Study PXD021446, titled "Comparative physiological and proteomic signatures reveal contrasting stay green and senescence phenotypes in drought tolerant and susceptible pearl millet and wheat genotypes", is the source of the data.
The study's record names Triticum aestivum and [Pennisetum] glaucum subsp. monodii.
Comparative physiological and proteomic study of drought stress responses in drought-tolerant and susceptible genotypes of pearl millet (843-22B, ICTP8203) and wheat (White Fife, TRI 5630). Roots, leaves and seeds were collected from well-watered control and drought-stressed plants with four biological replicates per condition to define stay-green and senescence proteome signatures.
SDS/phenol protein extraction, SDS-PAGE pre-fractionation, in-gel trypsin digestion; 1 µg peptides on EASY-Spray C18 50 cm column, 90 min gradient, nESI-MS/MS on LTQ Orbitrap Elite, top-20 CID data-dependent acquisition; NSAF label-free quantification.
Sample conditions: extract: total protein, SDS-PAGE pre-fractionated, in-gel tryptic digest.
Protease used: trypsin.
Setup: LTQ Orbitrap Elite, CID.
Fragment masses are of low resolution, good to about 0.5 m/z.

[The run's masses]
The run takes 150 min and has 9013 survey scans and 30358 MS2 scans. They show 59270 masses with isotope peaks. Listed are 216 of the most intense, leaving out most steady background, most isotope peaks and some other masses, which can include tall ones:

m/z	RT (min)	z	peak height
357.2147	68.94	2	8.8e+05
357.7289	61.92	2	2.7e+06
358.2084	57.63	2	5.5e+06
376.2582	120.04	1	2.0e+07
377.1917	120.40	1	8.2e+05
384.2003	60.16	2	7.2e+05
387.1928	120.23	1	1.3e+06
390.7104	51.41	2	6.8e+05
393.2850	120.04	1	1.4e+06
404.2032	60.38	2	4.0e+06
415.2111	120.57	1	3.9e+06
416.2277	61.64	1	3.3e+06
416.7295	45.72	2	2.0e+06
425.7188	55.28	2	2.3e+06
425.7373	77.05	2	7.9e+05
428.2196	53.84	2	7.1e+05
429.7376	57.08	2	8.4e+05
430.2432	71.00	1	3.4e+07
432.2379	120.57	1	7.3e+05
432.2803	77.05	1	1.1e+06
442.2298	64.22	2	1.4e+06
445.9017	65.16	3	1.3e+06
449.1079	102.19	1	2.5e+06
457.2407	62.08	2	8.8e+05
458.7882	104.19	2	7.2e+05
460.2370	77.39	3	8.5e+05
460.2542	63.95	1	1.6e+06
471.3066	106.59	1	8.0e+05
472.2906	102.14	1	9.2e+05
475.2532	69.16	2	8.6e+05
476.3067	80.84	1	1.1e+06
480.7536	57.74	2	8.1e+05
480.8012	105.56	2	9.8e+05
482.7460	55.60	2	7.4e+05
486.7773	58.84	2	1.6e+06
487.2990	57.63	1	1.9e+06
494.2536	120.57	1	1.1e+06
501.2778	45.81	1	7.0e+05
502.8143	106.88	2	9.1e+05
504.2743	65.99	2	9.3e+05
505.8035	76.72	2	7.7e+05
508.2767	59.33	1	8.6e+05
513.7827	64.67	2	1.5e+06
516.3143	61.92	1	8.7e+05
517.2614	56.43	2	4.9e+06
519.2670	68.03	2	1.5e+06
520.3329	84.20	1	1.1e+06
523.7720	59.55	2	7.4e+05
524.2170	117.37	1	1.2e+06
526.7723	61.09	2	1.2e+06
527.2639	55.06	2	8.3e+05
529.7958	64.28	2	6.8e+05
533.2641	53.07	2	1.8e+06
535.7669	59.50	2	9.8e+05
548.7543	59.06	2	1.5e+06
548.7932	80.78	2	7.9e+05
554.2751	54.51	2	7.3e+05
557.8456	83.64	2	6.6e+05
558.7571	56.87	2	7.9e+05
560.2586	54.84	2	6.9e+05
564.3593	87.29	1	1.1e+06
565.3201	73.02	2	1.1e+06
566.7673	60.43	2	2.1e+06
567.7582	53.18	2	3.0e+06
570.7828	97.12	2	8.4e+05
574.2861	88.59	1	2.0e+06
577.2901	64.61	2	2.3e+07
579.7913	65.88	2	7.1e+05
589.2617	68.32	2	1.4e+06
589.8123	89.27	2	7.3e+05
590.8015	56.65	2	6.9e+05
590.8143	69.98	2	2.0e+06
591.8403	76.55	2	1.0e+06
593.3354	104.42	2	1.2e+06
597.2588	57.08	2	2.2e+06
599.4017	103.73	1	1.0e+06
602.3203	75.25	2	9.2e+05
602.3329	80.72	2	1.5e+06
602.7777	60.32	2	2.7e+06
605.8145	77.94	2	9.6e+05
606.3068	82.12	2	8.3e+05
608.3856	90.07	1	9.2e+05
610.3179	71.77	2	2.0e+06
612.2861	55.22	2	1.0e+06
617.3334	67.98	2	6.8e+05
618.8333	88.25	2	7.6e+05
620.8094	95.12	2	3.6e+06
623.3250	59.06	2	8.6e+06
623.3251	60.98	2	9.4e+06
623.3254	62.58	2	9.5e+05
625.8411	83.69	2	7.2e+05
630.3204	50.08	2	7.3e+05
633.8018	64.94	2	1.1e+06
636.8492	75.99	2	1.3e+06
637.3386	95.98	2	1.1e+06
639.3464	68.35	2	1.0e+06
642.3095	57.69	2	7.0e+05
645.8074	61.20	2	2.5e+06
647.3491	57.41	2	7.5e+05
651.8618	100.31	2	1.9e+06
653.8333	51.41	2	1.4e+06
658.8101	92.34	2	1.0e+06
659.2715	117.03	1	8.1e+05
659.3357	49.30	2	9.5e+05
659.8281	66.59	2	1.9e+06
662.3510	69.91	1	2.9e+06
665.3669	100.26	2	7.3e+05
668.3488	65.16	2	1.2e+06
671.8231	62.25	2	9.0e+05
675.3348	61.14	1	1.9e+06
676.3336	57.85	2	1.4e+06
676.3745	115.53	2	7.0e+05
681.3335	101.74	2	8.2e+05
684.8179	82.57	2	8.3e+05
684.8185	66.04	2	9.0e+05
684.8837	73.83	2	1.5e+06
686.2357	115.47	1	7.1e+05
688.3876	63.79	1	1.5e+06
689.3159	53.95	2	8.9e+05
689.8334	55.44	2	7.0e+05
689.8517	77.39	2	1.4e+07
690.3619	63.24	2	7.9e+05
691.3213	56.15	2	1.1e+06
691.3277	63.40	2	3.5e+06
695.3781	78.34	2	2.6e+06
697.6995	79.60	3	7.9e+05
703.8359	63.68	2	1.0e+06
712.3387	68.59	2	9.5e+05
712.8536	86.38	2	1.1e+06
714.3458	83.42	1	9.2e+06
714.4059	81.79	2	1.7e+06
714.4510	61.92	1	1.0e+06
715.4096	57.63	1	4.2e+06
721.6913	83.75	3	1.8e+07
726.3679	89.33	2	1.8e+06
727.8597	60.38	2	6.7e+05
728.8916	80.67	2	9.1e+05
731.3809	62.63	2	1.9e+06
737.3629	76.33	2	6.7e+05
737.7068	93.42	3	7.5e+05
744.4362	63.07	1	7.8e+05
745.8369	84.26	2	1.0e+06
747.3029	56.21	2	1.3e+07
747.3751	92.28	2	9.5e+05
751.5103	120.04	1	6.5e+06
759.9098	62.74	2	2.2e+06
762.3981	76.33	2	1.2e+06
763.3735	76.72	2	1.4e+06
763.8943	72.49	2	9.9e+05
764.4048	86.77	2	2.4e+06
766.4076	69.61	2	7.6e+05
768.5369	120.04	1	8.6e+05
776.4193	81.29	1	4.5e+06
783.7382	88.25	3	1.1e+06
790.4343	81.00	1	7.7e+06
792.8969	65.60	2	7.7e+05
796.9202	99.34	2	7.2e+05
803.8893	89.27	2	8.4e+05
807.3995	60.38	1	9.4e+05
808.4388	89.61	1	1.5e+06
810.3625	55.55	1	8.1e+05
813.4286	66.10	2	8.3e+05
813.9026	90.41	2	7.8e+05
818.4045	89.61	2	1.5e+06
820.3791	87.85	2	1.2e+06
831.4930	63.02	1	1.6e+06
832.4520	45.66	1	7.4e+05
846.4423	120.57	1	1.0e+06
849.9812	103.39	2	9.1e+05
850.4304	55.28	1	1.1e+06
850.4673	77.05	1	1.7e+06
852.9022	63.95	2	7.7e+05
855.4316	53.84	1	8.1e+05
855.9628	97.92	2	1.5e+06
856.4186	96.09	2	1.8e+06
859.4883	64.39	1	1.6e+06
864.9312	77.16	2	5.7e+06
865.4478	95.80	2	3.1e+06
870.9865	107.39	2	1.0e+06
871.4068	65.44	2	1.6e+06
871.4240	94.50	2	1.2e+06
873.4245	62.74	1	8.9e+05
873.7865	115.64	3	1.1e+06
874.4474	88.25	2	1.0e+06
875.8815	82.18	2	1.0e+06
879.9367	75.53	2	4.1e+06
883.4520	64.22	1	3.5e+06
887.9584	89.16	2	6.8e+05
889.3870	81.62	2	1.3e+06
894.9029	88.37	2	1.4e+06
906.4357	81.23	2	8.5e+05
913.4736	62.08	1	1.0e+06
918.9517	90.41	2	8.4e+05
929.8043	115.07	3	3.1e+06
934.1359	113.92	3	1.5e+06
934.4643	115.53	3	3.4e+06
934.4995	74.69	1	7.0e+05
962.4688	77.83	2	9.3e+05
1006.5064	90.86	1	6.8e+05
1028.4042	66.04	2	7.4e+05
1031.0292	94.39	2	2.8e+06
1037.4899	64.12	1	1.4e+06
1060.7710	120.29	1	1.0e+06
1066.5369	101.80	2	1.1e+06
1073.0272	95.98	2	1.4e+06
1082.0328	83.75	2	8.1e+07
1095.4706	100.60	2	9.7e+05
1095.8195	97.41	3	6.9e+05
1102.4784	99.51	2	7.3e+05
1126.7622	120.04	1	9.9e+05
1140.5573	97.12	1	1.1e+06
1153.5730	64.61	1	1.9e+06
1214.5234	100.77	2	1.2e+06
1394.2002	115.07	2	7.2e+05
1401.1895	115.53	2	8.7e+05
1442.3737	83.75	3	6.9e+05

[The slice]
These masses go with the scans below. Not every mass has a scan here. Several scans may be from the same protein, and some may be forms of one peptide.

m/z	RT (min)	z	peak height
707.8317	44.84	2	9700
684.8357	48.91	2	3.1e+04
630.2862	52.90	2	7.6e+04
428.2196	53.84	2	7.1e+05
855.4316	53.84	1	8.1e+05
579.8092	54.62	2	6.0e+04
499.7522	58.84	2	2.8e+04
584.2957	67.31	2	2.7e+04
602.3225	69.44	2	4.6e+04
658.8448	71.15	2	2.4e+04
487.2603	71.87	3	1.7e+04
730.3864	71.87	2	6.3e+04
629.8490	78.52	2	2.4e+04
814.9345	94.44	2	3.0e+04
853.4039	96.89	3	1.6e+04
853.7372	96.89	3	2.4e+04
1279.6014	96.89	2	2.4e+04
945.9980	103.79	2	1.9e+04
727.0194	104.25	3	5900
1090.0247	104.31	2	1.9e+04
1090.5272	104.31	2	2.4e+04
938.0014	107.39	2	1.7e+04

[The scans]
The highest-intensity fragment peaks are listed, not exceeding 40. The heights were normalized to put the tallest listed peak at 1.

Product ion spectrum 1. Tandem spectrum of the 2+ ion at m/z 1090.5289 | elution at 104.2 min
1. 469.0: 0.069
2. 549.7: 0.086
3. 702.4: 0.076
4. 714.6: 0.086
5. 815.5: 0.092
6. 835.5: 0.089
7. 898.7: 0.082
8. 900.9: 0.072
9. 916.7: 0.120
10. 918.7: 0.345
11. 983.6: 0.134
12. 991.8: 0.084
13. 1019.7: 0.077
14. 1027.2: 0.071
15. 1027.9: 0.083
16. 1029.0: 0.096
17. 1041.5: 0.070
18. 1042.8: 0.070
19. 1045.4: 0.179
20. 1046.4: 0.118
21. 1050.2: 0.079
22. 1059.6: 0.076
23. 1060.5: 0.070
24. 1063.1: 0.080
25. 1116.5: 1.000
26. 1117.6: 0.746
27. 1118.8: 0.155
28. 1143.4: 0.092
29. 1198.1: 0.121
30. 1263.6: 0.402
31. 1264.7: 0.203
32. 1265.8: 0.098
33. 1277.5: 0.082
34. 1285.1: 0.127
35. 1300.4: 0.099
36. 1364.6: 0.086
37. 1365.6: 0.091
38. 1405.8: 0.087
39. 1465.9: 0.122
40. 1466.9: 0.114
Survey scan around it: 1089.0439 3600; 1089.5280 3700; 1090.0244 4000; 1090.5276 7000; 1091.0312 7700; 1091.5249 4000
Fragment matches: b7 at 714.6, b8 at 815.5, b9-H2O at 898.7, b9 at 916.7, y17++ at 918.7, y9 at 1019.7, b10-H2O at 1045.4, b10-H2O isotope at 1046.4, y10 at 1116.5, y10 isotope at 1117.6, y11 at 1263.6, y11 isotope at 1264.7, y13 at 1465.9, y13 isotope at 1466.9
Assignment: DLDPDSATTFPSTLAELTER at M+1
Probability correct: 0.90
Protein: Uncharacterized protein (LOC123187740, A0A3B6AUE0, Triticum aestivum)

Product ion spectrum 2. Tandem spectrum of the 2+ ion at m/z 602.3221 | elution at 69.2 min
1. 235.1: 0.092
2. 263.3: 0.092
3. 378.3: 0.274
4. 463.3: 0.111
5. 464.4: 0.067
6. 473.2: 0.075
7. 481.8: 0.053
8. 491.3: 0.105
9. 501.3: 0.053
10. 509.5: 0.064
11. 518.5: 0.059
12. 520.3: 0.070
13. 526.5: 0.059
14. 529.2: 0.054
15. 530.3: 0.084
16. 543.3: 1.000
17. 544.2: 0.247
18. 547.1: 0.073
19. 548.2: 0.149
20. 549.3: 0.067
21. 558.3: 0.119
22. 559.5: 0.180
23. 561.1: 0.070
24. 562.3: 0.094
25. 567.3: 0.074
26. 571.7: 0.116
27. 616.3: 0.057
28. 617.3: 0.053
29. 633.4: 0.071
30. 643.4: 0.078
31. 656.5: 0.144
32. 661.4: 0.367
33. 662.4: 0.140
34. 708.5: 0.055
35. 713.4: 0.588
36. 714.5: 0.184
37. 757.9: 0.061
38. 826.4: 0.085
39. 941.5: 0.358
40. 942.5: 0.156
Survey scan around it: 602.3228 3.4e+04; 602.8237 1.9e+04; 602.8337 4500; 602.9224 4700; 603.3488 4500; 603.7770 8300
Fragment matches: a2 at 235.1, b2 at 263.3, b3 at 378.3, a4 at 463.3, b4-H2O at 473.2, b4 at 491.3, a5 at 520.3, b5-H2O at 530.3, y5 at 543.3, y5 isotope at 544.2, b5 at 548.2, b5 isotope at 549.3, a6 at 633.4, b6-H2O at 643.4, y6 at 656.5, b6 at 661.4, b6 isotope at 662.4, y7 at 713.4, y7 isotope at 714.5, y8 at 826.4, y9 at 941.5, y9 isotope at 942.5
Assignment: YVDIGIPANNK
Probability correct: 0.99
Protein: Small ribosomal subunit protein uS2 (LOC123093407, W5E2W7, Triticum aestivum)

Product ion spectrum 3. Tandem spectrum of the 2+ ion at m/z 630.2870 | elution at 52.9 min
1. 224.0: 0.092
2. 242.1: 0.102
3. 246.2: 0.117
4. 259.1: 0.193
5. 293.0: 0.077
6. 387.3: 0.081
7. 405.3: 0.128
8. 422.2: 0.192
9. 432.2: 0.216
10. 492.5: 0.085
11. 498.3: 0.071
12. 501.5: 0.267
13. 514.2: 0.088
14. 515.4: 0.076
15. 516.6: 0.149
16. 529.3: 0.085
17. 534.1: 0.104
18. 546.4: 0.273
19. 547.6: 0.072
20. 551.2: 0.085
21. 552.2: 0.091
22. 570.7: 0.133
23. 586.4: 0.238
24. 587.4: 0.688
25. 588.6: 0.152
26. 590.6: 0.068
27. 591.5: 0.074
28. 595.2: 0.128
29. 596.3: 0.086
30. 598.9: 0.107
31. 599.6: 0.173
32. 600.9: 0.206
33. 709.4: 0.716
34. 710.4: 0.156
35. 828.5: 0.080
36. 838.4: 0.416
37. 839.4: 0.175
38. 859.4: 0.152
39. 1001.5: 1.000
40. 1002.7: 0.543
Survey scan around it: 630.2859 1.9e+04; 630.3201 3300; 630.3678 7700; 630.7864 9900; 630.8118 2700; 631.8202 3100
Fragment matches: y2 at 246.2, b2 at 259.1, b3-NH3 at 405.3, b3 at 422.2, y4 at 432.2, y8-H2O++ at 492.5, y8++ at 501.5, y5-NH3 at 529.3, y5 at 546.4, b4 at 551.2, y6 at 709.4, y6 isotope at 710.4, b6 at 828.5, y7 at 838.4, y7 isotope at 839.4, y8 at 1001.5
Assignment: SK[Carbamyl]YEYNGEAR
Probability correct: 0.85
Protein: Aminopeptidase (CFC21_056144, A0A9R1GHH7, Triticum aestivum)

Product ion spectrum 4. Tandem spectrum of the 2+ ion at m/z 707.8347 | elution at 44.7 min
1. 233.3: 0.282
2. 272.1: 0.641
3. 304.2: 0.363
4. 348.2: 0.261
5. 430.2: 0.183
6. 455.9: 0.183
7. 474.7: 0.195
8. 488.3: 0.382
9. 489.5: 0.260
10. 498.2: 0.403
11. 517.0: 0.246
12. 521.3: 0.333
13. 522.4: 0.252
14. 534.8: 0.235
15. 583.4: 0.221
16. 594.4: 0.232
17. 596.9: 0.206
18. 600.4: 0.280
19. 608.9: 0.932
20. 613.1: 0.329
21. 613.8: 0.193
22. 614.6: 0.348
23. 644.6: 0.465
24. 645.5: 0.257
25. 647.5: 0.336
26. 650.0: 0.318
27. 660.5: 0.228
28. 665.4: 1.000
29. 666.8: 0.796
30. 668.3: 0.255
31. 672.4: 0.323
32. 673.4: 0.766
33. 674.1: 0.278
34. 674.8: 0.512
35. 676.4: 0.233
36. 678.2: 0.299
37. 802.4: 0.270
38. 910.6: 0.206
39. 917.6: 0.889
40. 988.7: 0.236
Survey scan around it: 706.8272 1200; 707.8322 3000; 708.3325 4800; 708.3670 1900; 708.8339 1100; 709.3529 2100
Fragment matches: y2 at 272.1, y4 at 488.3, b5 at 498.2, y11++ at 608.9, y6 at 673.4, y7 at 802.4, y8 at 917.6, y9 at 988.7
Assignment: VVNNADEANSEPR
Probability correct: 0.99
Protein: Uncharacterized protein (LOC123187740, A0A3B6AUE0, Triticum aestivum)

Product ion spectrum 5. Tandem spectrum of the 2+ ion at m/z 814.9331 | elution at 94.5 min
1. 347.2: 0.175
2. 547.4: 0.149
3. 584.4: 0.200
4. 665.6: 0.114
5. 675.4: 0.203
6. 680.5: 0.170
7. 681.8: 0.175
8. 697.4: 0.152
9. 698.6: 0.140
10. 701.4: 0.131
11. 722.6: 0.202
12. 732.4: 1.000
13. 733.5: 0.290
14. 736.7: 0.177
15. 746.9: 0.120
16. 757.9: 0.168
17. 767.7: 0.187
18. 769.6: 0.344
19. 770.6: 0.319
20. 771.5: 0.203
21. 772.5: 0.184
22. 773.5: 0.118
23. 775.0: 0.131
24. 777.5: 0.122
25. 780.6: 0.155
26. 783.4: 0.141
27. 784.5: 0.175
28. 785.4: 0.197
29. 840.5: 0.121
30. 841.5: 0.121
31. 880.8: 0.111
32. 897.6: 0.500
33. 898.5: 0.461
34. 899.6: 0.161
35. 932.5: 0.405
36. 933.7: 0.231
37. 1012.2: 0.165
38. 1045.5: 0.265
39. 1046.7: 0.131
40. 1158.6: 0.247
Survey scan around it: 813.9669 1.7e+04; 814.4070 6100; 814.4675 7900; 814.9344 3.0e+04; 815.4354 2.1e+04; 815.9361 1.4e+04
Fragment matches: y3 at 347.2, y5 at 547.4, b5 at 584.4, y12++ at 665.6, y6 at 675.4, b6-NH3 at 680.5, b6 at 697.4, y7 at 732.4, y7 isotope at 733.5, y8-H2O at 785.4, b8 at 897.6, y9 at 932.5, y9 isotope at 933.7, y10 at 1045.5, y10 isotope at 1046.7, y11 at 1158.6
Assignment: DIAK[Carbamyl]LLEAGQEATAR
Probability correct: 0.90
Protein: IST1-like protein (LOC123063291, A0A3B6ETJ9, Triticum aestivum)

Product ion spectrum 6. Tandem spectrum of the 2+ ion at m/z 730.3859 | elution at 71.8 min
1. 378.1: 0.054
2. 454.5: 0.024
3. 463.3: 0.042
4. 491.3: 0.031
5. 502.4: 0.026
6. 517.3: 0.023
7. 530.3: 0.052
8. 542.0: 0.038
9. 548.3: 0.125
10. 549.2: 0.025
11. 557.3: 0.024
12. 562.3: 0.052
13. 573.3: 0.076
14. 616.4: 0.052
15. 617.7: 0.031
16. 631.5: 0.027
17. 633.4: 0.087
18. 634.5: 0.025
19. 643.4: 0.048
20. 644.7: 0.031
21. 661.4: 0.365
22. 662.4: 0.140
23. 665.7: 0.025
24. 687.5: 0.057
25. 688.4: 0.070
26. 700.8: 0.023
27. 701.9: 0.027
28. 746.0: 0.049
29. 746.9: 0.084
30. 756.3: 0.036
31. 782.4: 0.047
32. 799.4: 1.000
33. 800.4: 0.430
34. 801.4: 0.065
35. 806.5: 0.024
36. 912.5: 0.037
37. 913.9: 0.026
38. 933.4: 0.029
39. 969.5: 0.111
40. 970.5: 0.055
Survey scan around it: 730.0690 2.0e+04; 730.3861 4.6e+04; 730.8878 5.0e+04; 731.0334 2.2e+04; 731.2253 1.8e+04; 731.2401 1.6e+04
Against scan 2, this peptide measures about 256.13 Da heavier. The peaks in common include that scan's b3, b4, b5 and b6. Moved by the same mass: scan 2's y5 to 799.4 (y7 here), y6 to 912.5 (y8 here), y7 to 969.5 (y9 here).
Fragment matches: b3 at 378.1, a4 at 463.3, b4 at 491.3, y4 at 517.3, b5-H2O at 530.3, b5 at 548.3, b5 isotope at 549.2, a6 at 633.4, b6 at 661.4, b6 isotope at 662.4, y7-NH3 at 782.4, y7 at 799.4, y7 isotope at 800.4, y8 at 912.5, y9 at 969.5, y9 isotope at 970.5
Assignment: YVDIGIPANNK[Carbamyl]GR
Probability correct: 0.85
Protein: Small ribosomal subunit protein uS2 (LOC123093407, W5E2W7, Triticum aestivum)

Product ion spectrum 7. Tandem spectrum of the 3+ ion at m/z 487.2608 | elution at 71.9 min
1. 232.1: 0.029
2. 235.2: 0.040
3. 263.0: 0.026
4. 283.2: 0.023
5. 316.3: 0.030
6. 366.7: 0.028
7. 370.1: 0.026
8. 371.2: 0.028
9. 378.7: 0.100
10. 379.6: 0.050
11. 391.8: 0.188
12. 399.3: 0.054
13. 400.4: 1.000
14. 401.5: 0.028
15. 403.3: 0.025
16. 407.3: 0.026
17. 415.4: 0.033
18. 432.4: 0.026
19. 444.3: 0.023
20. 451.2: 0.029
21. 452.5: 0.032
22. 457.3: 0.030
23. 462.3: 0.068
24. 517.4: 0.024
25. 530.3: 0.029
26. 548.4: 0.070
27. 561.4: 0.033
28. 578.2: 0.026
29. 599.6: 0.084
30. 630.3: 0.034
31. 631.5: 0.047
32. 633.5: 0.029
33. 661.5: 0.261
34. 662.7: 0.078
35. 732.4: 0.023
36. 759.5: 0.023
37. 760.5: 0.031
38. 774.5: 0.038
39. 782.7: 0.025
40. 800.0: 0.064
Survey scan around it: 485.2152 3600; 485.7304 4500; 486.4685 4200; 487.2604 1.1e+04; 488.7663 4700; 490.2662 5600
Same neutral mass as scan 6, at another charge and at about the same time. Recurring here: that scan's b5, b6 and y4.
Fragment matches: y7++ at 400.4, y3 at 403.3, y4 at 517.4, b5-H2O at 530.3, b5 at 548.4, y11++ at 599.6, y5 at 631.5, b6 at 661.5
Assignment: YVDIGIPANNK[Carbamyl]GR
Probability correct: 0.90
Protein: Small ribosomal subunit protein uS2 (LOC123093407, W5E2W7, Triticum aestivum)

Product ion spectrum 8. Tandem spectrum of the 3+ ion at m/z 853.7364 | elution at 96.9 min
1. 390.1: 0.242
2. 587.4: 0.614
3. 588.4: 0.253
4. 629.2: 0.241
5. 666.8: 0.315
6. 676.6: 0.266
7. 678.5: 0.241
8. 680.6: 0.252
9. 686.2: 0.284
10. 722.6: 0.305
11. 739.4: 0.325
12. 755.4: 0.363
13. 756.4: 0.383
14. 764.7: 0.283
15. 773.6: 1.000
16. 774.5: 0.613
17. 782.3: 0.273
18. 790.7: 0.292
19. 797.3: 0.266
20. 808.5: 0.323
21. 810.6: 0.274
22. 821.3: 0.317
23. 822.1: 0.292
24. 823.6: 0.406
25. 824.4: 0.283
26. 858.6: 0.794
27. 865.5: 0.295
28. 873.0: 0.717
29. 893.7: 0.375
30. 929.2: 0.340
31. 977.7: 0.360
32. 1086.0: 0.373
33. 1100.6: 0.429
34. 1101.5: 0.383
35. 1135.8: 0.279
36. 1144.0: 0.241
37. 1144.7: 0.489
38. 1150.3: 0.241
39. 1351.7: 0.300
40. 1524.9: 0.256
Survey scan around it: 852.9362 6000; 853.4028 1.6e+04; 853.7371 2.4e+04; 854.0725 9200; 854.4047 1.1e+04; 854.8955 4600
Fragment matches: b3 at 390.1, y5 at 587.4, y5 isotope at 588.4, b12++ at 676.6, y6 at 686.2, y7 at 773.6, y7 isotope at 774.5, b16++ at 893.7, b18-H2O++ at 977.7, b20++ at 1100.6, b21++ at 1144.0, b12 at 1351.7
Assignment: LFEPIYDETDGADGYVSVEVSPR at M+1
Probability correct: 0.60
Protein: Uncharacterized protein (LOC123063182, A0A3B6EQ45, Triticum aestivum), if the peptide is right

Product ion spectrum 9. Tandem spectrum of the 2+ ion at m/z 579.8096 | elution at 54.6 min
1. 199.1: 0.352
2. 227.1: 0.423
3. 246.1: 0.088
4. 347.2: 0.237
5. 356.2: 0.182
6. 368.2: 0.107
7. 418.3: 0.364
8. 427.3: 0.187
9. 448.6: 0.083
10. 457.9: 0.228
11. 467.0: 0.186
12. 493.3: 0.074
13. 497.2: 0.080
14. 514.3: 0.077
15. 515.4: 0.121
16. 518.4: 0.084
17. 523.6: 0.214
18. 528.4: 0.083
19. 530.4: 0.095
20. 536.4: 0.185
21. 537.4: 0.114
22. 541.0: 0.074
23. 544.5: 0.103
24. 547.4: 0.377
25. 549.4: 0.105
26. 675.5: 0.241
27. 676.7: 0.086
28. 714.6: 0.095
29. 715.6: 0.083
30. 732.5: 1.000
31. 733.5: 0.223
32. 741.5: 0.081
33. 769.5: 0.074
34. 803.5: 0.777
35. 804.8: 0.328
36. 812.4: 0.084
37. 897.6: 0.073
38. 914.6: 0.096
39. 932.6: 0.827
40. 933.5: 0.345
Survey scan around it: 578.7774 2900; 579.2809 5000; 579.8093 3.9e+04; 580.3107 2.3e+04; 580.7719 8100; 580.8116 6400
Against scan 5, this peptide measures about 470.25 Da lighter. The peaks in common include that scan's y3, y5, y6, y7 and y9. Shifted by that mass: scan 5's b6 to 227.1 (b2 here), b8 to 427.3 (b4 here).
Fragment matches: a2 at 199.1, b2 at 227.1, y2 at 246.1, y3 at 347.2, b3 at 356.2, y4 at 418.3, b4 at 427.3, y9++ at 467.0, y10-H2O++ at 514.3, y10++ at 523.6, y5-NH3 at 530.4, y5 at 547.4, y6 at 675.5, y6 isotope at 676.7, y7 at 732.5, y7 isotope at 733.5, b7 at 741.5, y8 at 803.5, b8 at 812.4, y9 at 932.6, y9 isotope at 933.5
Assignment: LLEAGQEATAR
Probability correct: 0.99
Protein: IST1-like protein (LOC123063291, A0A3B6ETJ9, Triticum aestivum)

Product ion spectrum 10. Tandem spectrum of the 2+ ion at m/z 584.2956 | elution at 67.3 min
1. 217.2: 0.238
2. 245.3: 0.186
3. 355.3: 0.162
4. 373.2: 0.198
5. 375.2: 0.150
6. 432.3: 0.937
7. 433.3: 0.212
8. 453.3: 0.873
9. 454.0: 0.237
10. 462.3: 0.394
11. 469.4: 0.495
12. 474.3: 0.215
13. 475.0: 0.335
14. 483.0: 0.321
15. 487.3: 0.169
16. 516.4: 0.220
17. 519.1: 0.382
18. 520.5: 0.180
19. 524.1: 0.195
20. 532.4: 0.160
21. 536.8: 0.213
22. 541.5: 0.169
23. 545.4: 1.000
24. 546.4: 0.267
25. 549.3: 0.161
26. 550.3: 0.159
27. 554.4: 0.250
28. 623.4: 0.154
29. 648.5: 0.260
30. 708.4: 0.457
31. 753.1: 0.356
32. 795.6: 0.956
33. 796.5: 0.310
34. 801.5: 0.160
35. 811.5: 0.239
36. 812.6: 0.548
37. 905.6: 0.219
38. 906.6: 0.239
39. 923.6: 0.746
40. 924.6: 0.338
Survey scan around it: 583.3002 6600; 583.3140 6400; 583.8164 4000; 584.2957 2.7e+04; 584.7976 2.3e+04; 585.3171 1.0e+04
Fragment matches: a2 at 217.2, b2 at 245.3, b3-H2O at 355.3, b3 at 373.2, y3 at 375.2, y4 at 432.3, y4 isotope at 433.3, y8++ at 462.3, y9++ at 519.1, y5 at 545.4, y5 isotope at 546.4, b5 at 623.4, y6 at 708.4, y7 at 795.6, y7 isotope at 796.5, y8 at 923.6, y8 isotope at 924.6
Assignment: MLQSYLGAER
Probability correct: 0.99
Protein: Aminopeptidase (CFC21_056144, A0A9R1GHH7, Triticum aestivum)

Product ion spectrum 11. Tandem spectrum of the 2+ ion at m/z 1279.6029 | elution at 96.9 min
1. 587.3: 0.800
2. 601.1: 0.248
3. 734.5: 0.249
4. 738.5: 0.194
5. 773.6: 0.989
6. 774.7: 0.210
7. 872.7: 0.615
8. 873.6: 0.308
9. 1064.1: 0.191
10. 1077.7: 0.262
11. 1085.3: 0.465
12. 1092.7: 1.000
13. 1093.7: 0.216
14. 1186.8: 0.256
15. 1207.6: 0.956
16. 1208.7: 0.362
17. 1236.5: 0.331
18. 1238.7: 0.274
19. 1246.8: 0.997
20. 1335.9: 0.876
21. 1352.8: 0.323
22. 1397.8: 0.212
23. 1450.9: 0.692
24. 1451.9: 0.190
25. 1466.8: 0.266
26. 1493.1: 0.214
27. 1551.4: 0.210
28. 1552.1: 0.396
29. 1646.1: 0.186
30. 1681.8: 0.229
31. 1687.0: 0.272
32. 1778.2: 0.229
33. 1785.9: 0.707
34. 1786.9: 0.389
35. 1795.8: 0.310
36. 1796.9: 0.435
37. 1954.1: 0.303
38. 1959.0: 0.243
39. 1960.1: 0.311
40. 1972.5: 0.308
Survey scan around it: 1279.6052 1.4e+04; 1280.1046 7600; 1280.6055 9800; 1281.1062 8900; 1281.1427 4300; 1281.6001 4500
Fragment matches: y5 at 587.3, y7 at 773.6, y7 isotope at 774.7, y8 at 872.7, y8 isotope at 873.6, y20++ at 1085.3, y10 at 1092.7, y10 isotope at 1093.7, y11 at 1207.6, y11 isotope at 1208.7, y13 at 1335.9, y14 at 1450.9, y14 isotope at 1451.9, b13 at 1466.8, y15 at 1552.1, b15 at 1687.0, b16 at 1785.9, b16 isotope at 1786.9, y17 at 1795.8, b18-H2O at 1954.1, y18 at 1959.0, y18 isotope at 1960.1
Assignment: LFEPIYDETDGADGYVSVEVSPR
Probability correct: 0.99
Protein: Uncharacterized protein (LOC123063182, A0A3B6EQ45, Triticum aestivum)

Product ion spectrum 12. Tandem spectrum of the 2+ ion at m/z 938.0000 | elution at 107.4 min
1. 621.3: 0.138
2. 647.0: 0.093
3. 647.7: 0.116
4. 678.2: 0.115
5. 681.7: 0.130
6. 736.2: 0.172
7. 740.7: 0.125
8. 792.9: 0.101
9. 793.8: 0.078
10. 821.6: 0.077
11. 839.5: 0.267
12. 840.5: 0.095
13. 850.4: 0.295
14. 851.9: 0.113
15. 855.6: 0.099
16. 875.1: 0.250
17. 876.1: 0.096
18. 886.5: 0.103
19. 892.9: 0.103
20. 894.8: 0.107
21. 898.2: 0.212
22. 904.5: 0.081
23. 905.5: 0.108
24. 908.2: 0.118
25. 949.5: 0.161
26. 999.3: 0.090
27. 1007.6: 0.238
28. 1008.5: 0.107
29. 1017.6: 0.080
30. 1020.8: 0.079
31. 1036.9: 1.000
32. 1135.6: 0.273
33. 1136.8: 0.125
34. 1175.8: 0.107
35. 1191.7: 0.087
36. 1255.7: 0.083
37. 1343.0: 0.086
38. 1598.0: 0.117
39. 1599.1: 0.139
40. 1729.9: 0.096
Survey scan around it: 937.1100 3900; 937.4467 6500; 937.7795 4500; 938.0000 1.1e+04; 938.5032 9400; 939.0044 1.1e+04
Fragment matches: y5 at 621.3, y12++ at 681.7, b8-H2O at 821.6, b8 at 839.5, b8 isotope at 840.5, y7 at 850.4, y8 at 949.5, b10-H2O at 1007.6, b10-H2O isotope at 1008.5, y10 at 1135.6, b15 at 1598.0, b15 isotope at 1599.1
Assignment: GVDEILLVSVNDPFVMK
Probability correct: 0.99
Protein: Glutaredoxin-dependent peroxiredoxin (CFC21_041970, A0A9R1FJW6, Triticum aestivum)

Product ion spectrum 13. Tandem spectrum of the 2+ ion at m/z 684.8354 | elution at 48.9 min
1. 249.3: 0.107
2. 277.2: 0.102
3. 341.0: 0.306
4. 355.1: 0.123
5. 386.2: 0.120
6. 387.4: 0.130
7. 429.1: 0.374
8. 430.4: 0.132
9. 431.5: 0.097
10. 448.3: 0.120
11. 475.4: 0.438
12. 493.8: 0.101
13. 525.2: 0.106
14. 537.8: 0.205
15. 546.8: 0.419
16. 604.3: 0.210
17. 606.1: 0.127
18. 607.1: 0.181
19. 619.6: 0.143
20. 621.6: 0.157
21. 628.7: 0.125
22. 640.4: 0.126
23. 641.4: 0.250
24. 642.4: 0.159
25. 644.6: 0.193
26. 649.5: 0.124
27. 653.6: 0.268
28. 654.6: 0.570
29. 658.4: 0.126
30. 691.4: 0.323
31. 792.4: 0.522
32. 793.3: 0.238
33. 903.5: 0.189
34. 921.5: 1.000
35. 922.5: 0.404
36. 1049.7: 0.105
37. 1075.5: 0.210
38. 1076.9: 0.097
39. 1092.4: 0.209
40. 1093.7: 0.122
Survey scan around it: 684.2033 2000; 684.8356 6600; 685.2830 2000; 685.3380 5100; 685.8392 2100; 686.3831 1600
Fragment matches: a2 at 249.3, b2 at 277.2, y3-H2O at 386.2, b3-H2O at 430.4, b3 at 448.3, y4 at 475.4, y9++ at 546.8, y5 at 604.3, y6 at 691.4, y7 at 792.4, y7 isotope at 793.3, y8 at 921.5, y8 isotope at 922.5, b9-H2O or y9-NH3 at 1075.5, y9 at 1092.4, b9 at 1093.7
Assignment: IYK[Carbamyl]ETSEAQEK
Probability correct: 0.90
Protein: Aminopeptidase (CFC21_056144, A0A9R1GHH7, Triticum aestivum)

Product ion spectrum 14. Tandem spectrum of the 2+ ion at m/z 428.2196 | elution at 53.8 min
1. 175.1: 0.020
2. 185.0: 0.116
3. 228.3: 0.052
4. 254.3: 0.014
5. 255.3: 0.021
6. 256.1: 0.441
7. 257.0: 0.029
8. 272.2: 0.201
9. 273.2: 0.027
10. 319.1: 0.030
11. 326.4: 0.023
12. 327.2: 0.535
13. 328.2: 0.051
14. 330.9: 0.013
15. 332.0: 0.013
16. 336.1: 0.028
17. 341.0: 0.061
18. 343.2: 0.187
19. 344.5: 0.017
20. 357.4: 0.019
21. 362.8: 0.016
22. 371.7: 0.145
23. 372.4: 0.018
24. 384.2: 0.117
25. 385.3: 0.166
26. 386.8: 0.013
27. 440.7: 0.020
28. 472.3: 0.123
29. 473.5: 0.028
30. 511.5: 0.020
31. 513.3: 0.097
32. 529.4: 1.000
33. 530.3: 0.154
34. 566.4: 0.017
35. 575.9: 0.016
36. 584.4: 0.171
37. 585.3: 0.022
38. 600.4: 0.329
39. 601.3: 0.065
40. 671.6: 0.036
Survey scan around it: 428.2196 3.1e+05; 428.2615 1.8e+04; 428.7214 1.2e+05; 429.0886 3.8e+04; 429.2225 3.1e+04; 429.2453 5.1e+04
Fragment matches: y1 at 175.1, b2 at 185.0, a3 at 228.3, y2-NH3 at 255.3, b3 at 256.1, y2 at 272.2, b4 at 327.2, y7++ at 336.1, y3 at 343.2, y8++ at 371.7, b5 at 384.2, y4 at 472.3, y4 isotope at 473.5, b6 at 513.3, y5 at 529.4, y5 isotope at 530.3, b7 at 584.4, b7 isotope at 585.3, y6 at 600.4, y6 isotope at 601.3
Assignment: [Acetyl]-AAAAGEAPR
Probability correct: 0.99
Protein: Small ribosomal subunit protein uS2 (LOC123093407, W5E2W7, Triticum aestivum)

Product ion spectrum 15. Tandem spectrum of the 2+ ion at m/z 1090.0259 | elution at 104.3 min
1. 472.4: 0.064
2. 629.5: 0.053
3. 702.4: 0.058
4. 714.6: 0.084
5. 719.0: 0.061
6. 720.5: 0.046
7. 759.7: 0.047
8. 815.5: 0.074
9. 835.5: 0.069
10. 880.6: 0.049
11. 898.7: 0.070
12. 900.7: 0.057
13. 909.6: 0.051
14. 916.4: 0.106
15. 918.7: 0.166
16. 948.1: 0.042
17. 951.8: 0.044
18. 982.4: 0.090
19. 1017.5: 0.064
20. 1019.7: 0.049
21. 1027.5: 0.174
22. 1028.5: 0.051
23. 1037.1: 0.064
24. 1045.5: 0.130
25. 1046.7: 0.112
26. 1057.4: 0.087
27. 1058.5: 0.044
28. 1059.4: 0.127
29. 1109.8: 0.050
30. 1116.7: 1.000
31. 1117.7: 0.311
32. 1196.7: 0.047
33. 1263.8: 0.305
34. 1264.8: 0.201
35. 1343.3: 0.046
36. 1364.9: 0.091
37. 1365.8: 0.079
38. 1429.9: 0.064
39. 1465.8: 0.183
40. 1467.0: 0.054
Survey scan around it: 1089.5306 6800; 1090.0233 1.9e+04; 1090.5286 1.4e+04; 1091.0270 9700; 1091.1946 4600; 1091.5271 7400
Fragment matches: y5-H2O at 629.5, b7 at 714.6, b8 at 815.5, b9-H2O at 898.7, y17-H2O++ at 909.6, b9 at 916.4, y17++ at 918.7, y9 at 1019.7, b10-H2O at 1045.5, y10 at 1116.7, y10 isotope at 1117.7, y11 at 1263.8, y11 isotope at 1264.8, y12 at 1364.9, y12 isotope at 1365.8, y13 at 1465.8, y13 isotope at 1467.0
Assignment: DLDPDSATTFPSTLAELTER
Probability correct: 0.90
Protein: Uncharacterized protein (LOC123187740, A0A3B6AUE0, Triticum aestivum)

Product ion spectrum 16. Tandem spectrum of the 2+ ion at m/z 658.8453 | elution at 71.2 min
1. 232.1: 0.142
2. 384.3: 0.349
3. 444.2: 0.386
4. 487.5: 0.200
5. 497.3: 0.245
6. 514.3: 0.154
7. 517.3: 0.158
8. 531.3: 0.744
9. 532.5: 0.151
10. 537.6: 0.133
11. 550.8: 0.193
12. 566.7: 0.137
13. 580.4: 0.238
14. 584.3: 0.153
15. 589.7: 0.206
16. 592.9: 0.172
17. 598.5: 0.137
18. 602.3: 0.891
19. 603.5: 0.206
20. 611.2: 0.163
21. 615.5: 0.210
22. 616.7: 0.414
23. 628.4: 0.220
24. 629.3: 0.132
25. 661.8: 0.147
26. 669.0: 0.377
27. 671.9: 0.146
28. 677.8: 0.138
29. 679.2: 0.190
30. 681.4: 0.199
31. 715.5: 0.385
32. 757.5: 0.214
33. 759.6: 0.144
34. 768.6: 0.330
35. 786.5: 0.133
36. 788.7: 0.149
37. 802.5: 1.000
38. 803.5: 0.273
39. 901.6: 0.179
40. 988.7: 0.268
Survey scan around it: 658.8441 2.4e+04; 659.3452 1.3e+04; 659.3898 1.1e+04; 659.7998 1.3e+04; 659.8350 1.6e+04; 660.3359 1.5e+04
Fragment matches: y2 at 232.1, y4 at 444.2, b6-H2O at 497.3, y5-NH3 at 514.3, y5 at 531.3, y5 isotope at 532.5, b7-H2O or y6-H2O at 584.3, y6 or b7 at 602.3, y7 at 715.5, b9-H2O at 768.6, b9 at 786.5, y8 at 802.5, y8 isotope at 803.5, y9 at 901.6, y10 at 988.7
Assignment: TGGLSVSLASPDGR
Probability correct: 0.99
Protein: AT-hook motif nuclear-localized protein (CFC21_066409, A0A9R1KMN8, Triticum aestivum)

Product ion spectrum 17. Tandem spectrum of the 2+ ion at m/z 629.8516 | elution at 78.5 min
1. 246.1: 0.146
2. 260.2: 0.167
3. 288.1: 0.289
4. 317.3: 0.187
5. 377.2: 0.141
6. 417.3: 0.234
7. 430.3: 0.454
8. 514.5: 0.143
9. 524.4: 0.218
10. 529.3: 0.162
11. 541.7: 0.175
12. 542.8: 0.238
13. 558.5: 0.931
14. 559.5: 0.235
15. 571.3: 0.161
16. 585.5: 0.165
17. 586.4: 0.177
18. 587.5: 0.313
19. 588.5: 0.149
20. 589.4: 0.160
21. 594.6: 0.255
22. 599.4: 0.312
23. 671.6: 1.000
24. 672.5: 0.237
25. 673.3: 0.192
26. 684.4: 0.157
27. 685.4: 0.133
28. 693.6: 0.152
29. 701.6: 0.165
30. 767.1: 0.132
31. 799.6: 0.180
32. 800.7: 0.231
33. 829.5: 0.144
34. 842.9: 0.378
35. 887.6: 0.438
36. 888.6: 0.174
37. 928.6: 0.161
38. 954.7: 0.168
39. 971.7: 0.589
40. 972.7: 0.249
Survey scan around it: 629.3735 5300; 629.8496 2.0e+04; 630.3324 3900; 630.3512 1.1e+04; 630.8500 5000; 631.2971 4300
Fragment matches: y2 at 246.1, a2 at 260.2, b2 at 288.1, y3 at 317.3, b3 at 417.3, y4 at 430.3, y5 at 558.5, y5 isotope at 559.5, b4-NH3 at 571.3, y6 at 671.6, y6 isotope at 672.5, b5-NH3 at 684.4, b5 at 701.6, b6 at 829.5, y8 at 971.7, y8 isotope at 972.7
Assignment: TWEK[Carbamyl]LQLAAR
Probability correct: 0.90
Protein: Small ribosomal subunit protein uS2 (LOC123093407, W5E2W7, Triticum aestivum)

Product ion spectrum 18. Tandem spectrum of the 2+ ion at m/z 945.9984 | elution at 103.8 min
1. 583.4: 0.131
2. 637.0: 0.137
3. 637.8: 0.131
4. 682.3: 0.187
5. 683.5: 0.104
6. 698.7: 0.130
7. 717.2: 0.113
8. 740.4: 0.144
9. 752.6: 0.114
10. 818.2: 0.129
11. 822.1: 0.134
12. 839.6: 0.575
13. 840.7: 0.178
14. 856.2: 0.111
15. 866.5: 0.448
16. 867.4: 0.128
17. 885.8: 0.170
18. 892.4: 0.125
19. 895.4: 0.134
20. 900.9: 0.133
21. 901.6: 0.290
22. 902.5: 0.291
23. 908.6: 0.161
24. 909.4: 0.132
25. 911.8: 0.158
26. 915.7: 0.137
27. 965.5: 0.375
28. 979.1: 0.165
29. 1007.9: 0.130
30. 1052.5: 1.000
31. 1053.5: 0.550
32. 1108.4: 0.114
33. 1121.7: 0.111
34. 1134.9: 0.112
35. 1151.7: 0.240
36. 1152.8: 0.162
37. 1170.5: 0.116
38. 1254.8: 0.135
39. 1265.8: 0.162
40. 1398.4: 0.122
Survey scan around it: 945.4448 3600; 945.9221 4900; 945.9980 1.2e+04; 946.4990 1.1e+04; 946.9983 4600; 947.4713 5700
Relative to scan 12, this peptide measures about 16.00 Da heavier. Shared peaks include that scan's b8. Moved by the same mass: that scan's y7 to 866.5, y8 to 965.5, y10 to 1151.7.
Fragment matches: b7 at 740.4, y6 at 752.6, b8 at 839.6, b8 isotope at 840.7, y7 at 866.5, y7 isotope at 867.4, y8 at 965.5, y9 at 1052.5, y9 isotope at 1053.5, b11-H2O at 1121.7, y10 at 1151.7, y10 isotope at 1152.8, b12 at 1254.8
Assignment: GVDEILLVSVNDPFVM[Oxidation]K
Probability correct: 0.90
Protein: Glutaredoxin-dependent peroxiredoxin (CFC21_041970, A0A9R1FJW6, Triticum aestivum)

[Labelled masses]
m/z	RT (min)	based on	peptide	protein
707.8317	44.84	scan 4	VVNNADEANSEPR	Uncharacterized protein (A0A3B6AUE0)
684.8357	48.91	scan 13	IYK[Carbamyl]ETSEAQEK	Aminopeptidase (A0A9R1GHH7)
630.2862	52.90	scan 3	SK[Carbamyl]YEYNGEAR	Aminopeptidase (A0A9R1GHH7)
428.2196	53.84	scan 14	[Acetyl]-AAAAGEAPR	Small ribosomal subunit protein uS2 (W5E2W7)
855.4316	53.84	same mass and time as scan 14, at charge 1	[Acetyl]-AAAAGEAPR	Small ribosomal subunit protein uS2 (W5E2W7)
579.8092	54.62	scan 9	LLEAGQEATAR	IST1-like protein (A0A3B6ETJ9)
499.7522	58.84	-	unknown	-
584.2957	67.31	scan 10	MLQSYLGAER	Aminopeptidase (A0A9R1GHH7)
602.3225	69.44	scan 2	YVDIGIPANNK	Small ribosomal subunit protein uS2 (W5E2W7)
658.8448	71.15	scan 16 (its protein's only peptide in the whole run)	TGGLSVSLASPDGR	AT-hook motif nuclear-localized protein (A0A9R1KMN8) (rests on one peptide)
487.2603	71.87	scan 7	YVDIGIPANNK[Carbamyl]GR	Small ribosomal subunit protein uS2 (W5E2W7)
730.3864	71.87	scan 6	YVDIGIPANNK[Carbamyl]GR	Small ribosomal subunit protein uS2 (W5E2W7)
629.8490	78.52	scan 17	TWEK[Carbamyl]LQLAAR	Small ribosomal subunit protein uS2 (W5E2W7)
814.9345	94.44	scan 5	DIAK[Carbamyl]LLEAGQEATAR	IST1-like protein (A0A3B6ETJ9)
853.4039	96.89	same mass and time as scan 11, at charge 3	LFEPIYDETDGADGYVSVEVSPR	Uncharacterized protein (A0A3B6EQ45)
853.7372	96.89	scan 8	LFEPIYDETDGADGYVSVEVSPR at M+1 (uncertain)	Uncharacterized protein (A0A3B6EQ45), if the peptide is right
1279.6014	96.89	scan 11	LFEPIYDETDGADGYVSVEVSPR	Uncharacterized protein (A0A3B6EQ45)
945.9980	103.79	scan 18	GVDEILLVSVNDPFVM[Oxidation]K	Glutaredoxin-dependent peroxiredoxin (A0A9R1FJW6)
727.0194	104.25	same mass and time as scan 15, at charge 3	DLDPDSATTFPSTLAELTER	Uncharacterized protein (A0A3B6AUE0)
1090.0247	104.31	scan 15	DLDPDSATTFPSTLAELTER	Uncharacterized protein (A0A3B6AUE0)
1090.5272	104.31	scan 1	DLDPDSATTFPSTLAELTER at M+1	Uncharacterized protein (A0A3B6AUE0)
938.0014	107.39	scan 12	GVDEILLVSVNDPFVMK	Glutaredoxin-dependent peroxiredoxin (A0A9R1FJW6)

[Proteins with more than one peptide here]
- Scans 1, 4 and 15: 2 peptides of Uncharacterized protein (LOC123187740, A0A3B6AUE0, Triticum aestivum). These scans cover residues 1192-1204 and 3424-3443 of its 3875 residues.
- Scans 2, 6, 7, 14 and 17: 4 peptides of Small ribosomal subunit protein uS2 (LOC123093407, W5E2W7, Triticum aestivum). These scans cover residues 2-10, 58-67 and 160-172 of its 308 residues.
- Scans 3, 10 and 13: 3 peptides of Aminopeptidase (CFC21_056144, A0A9R1GHH7, Triticum aestivum). These scans cover residues 154-163, 434-443 and 756-766 of its 906 residues.
- Scans 5 and 9: 2 peptides of IST1-like protein (LOC123063291, A0A3B6ETJ9, Triticum aestivum). These scans cover residues 52-66 of its 514 residues.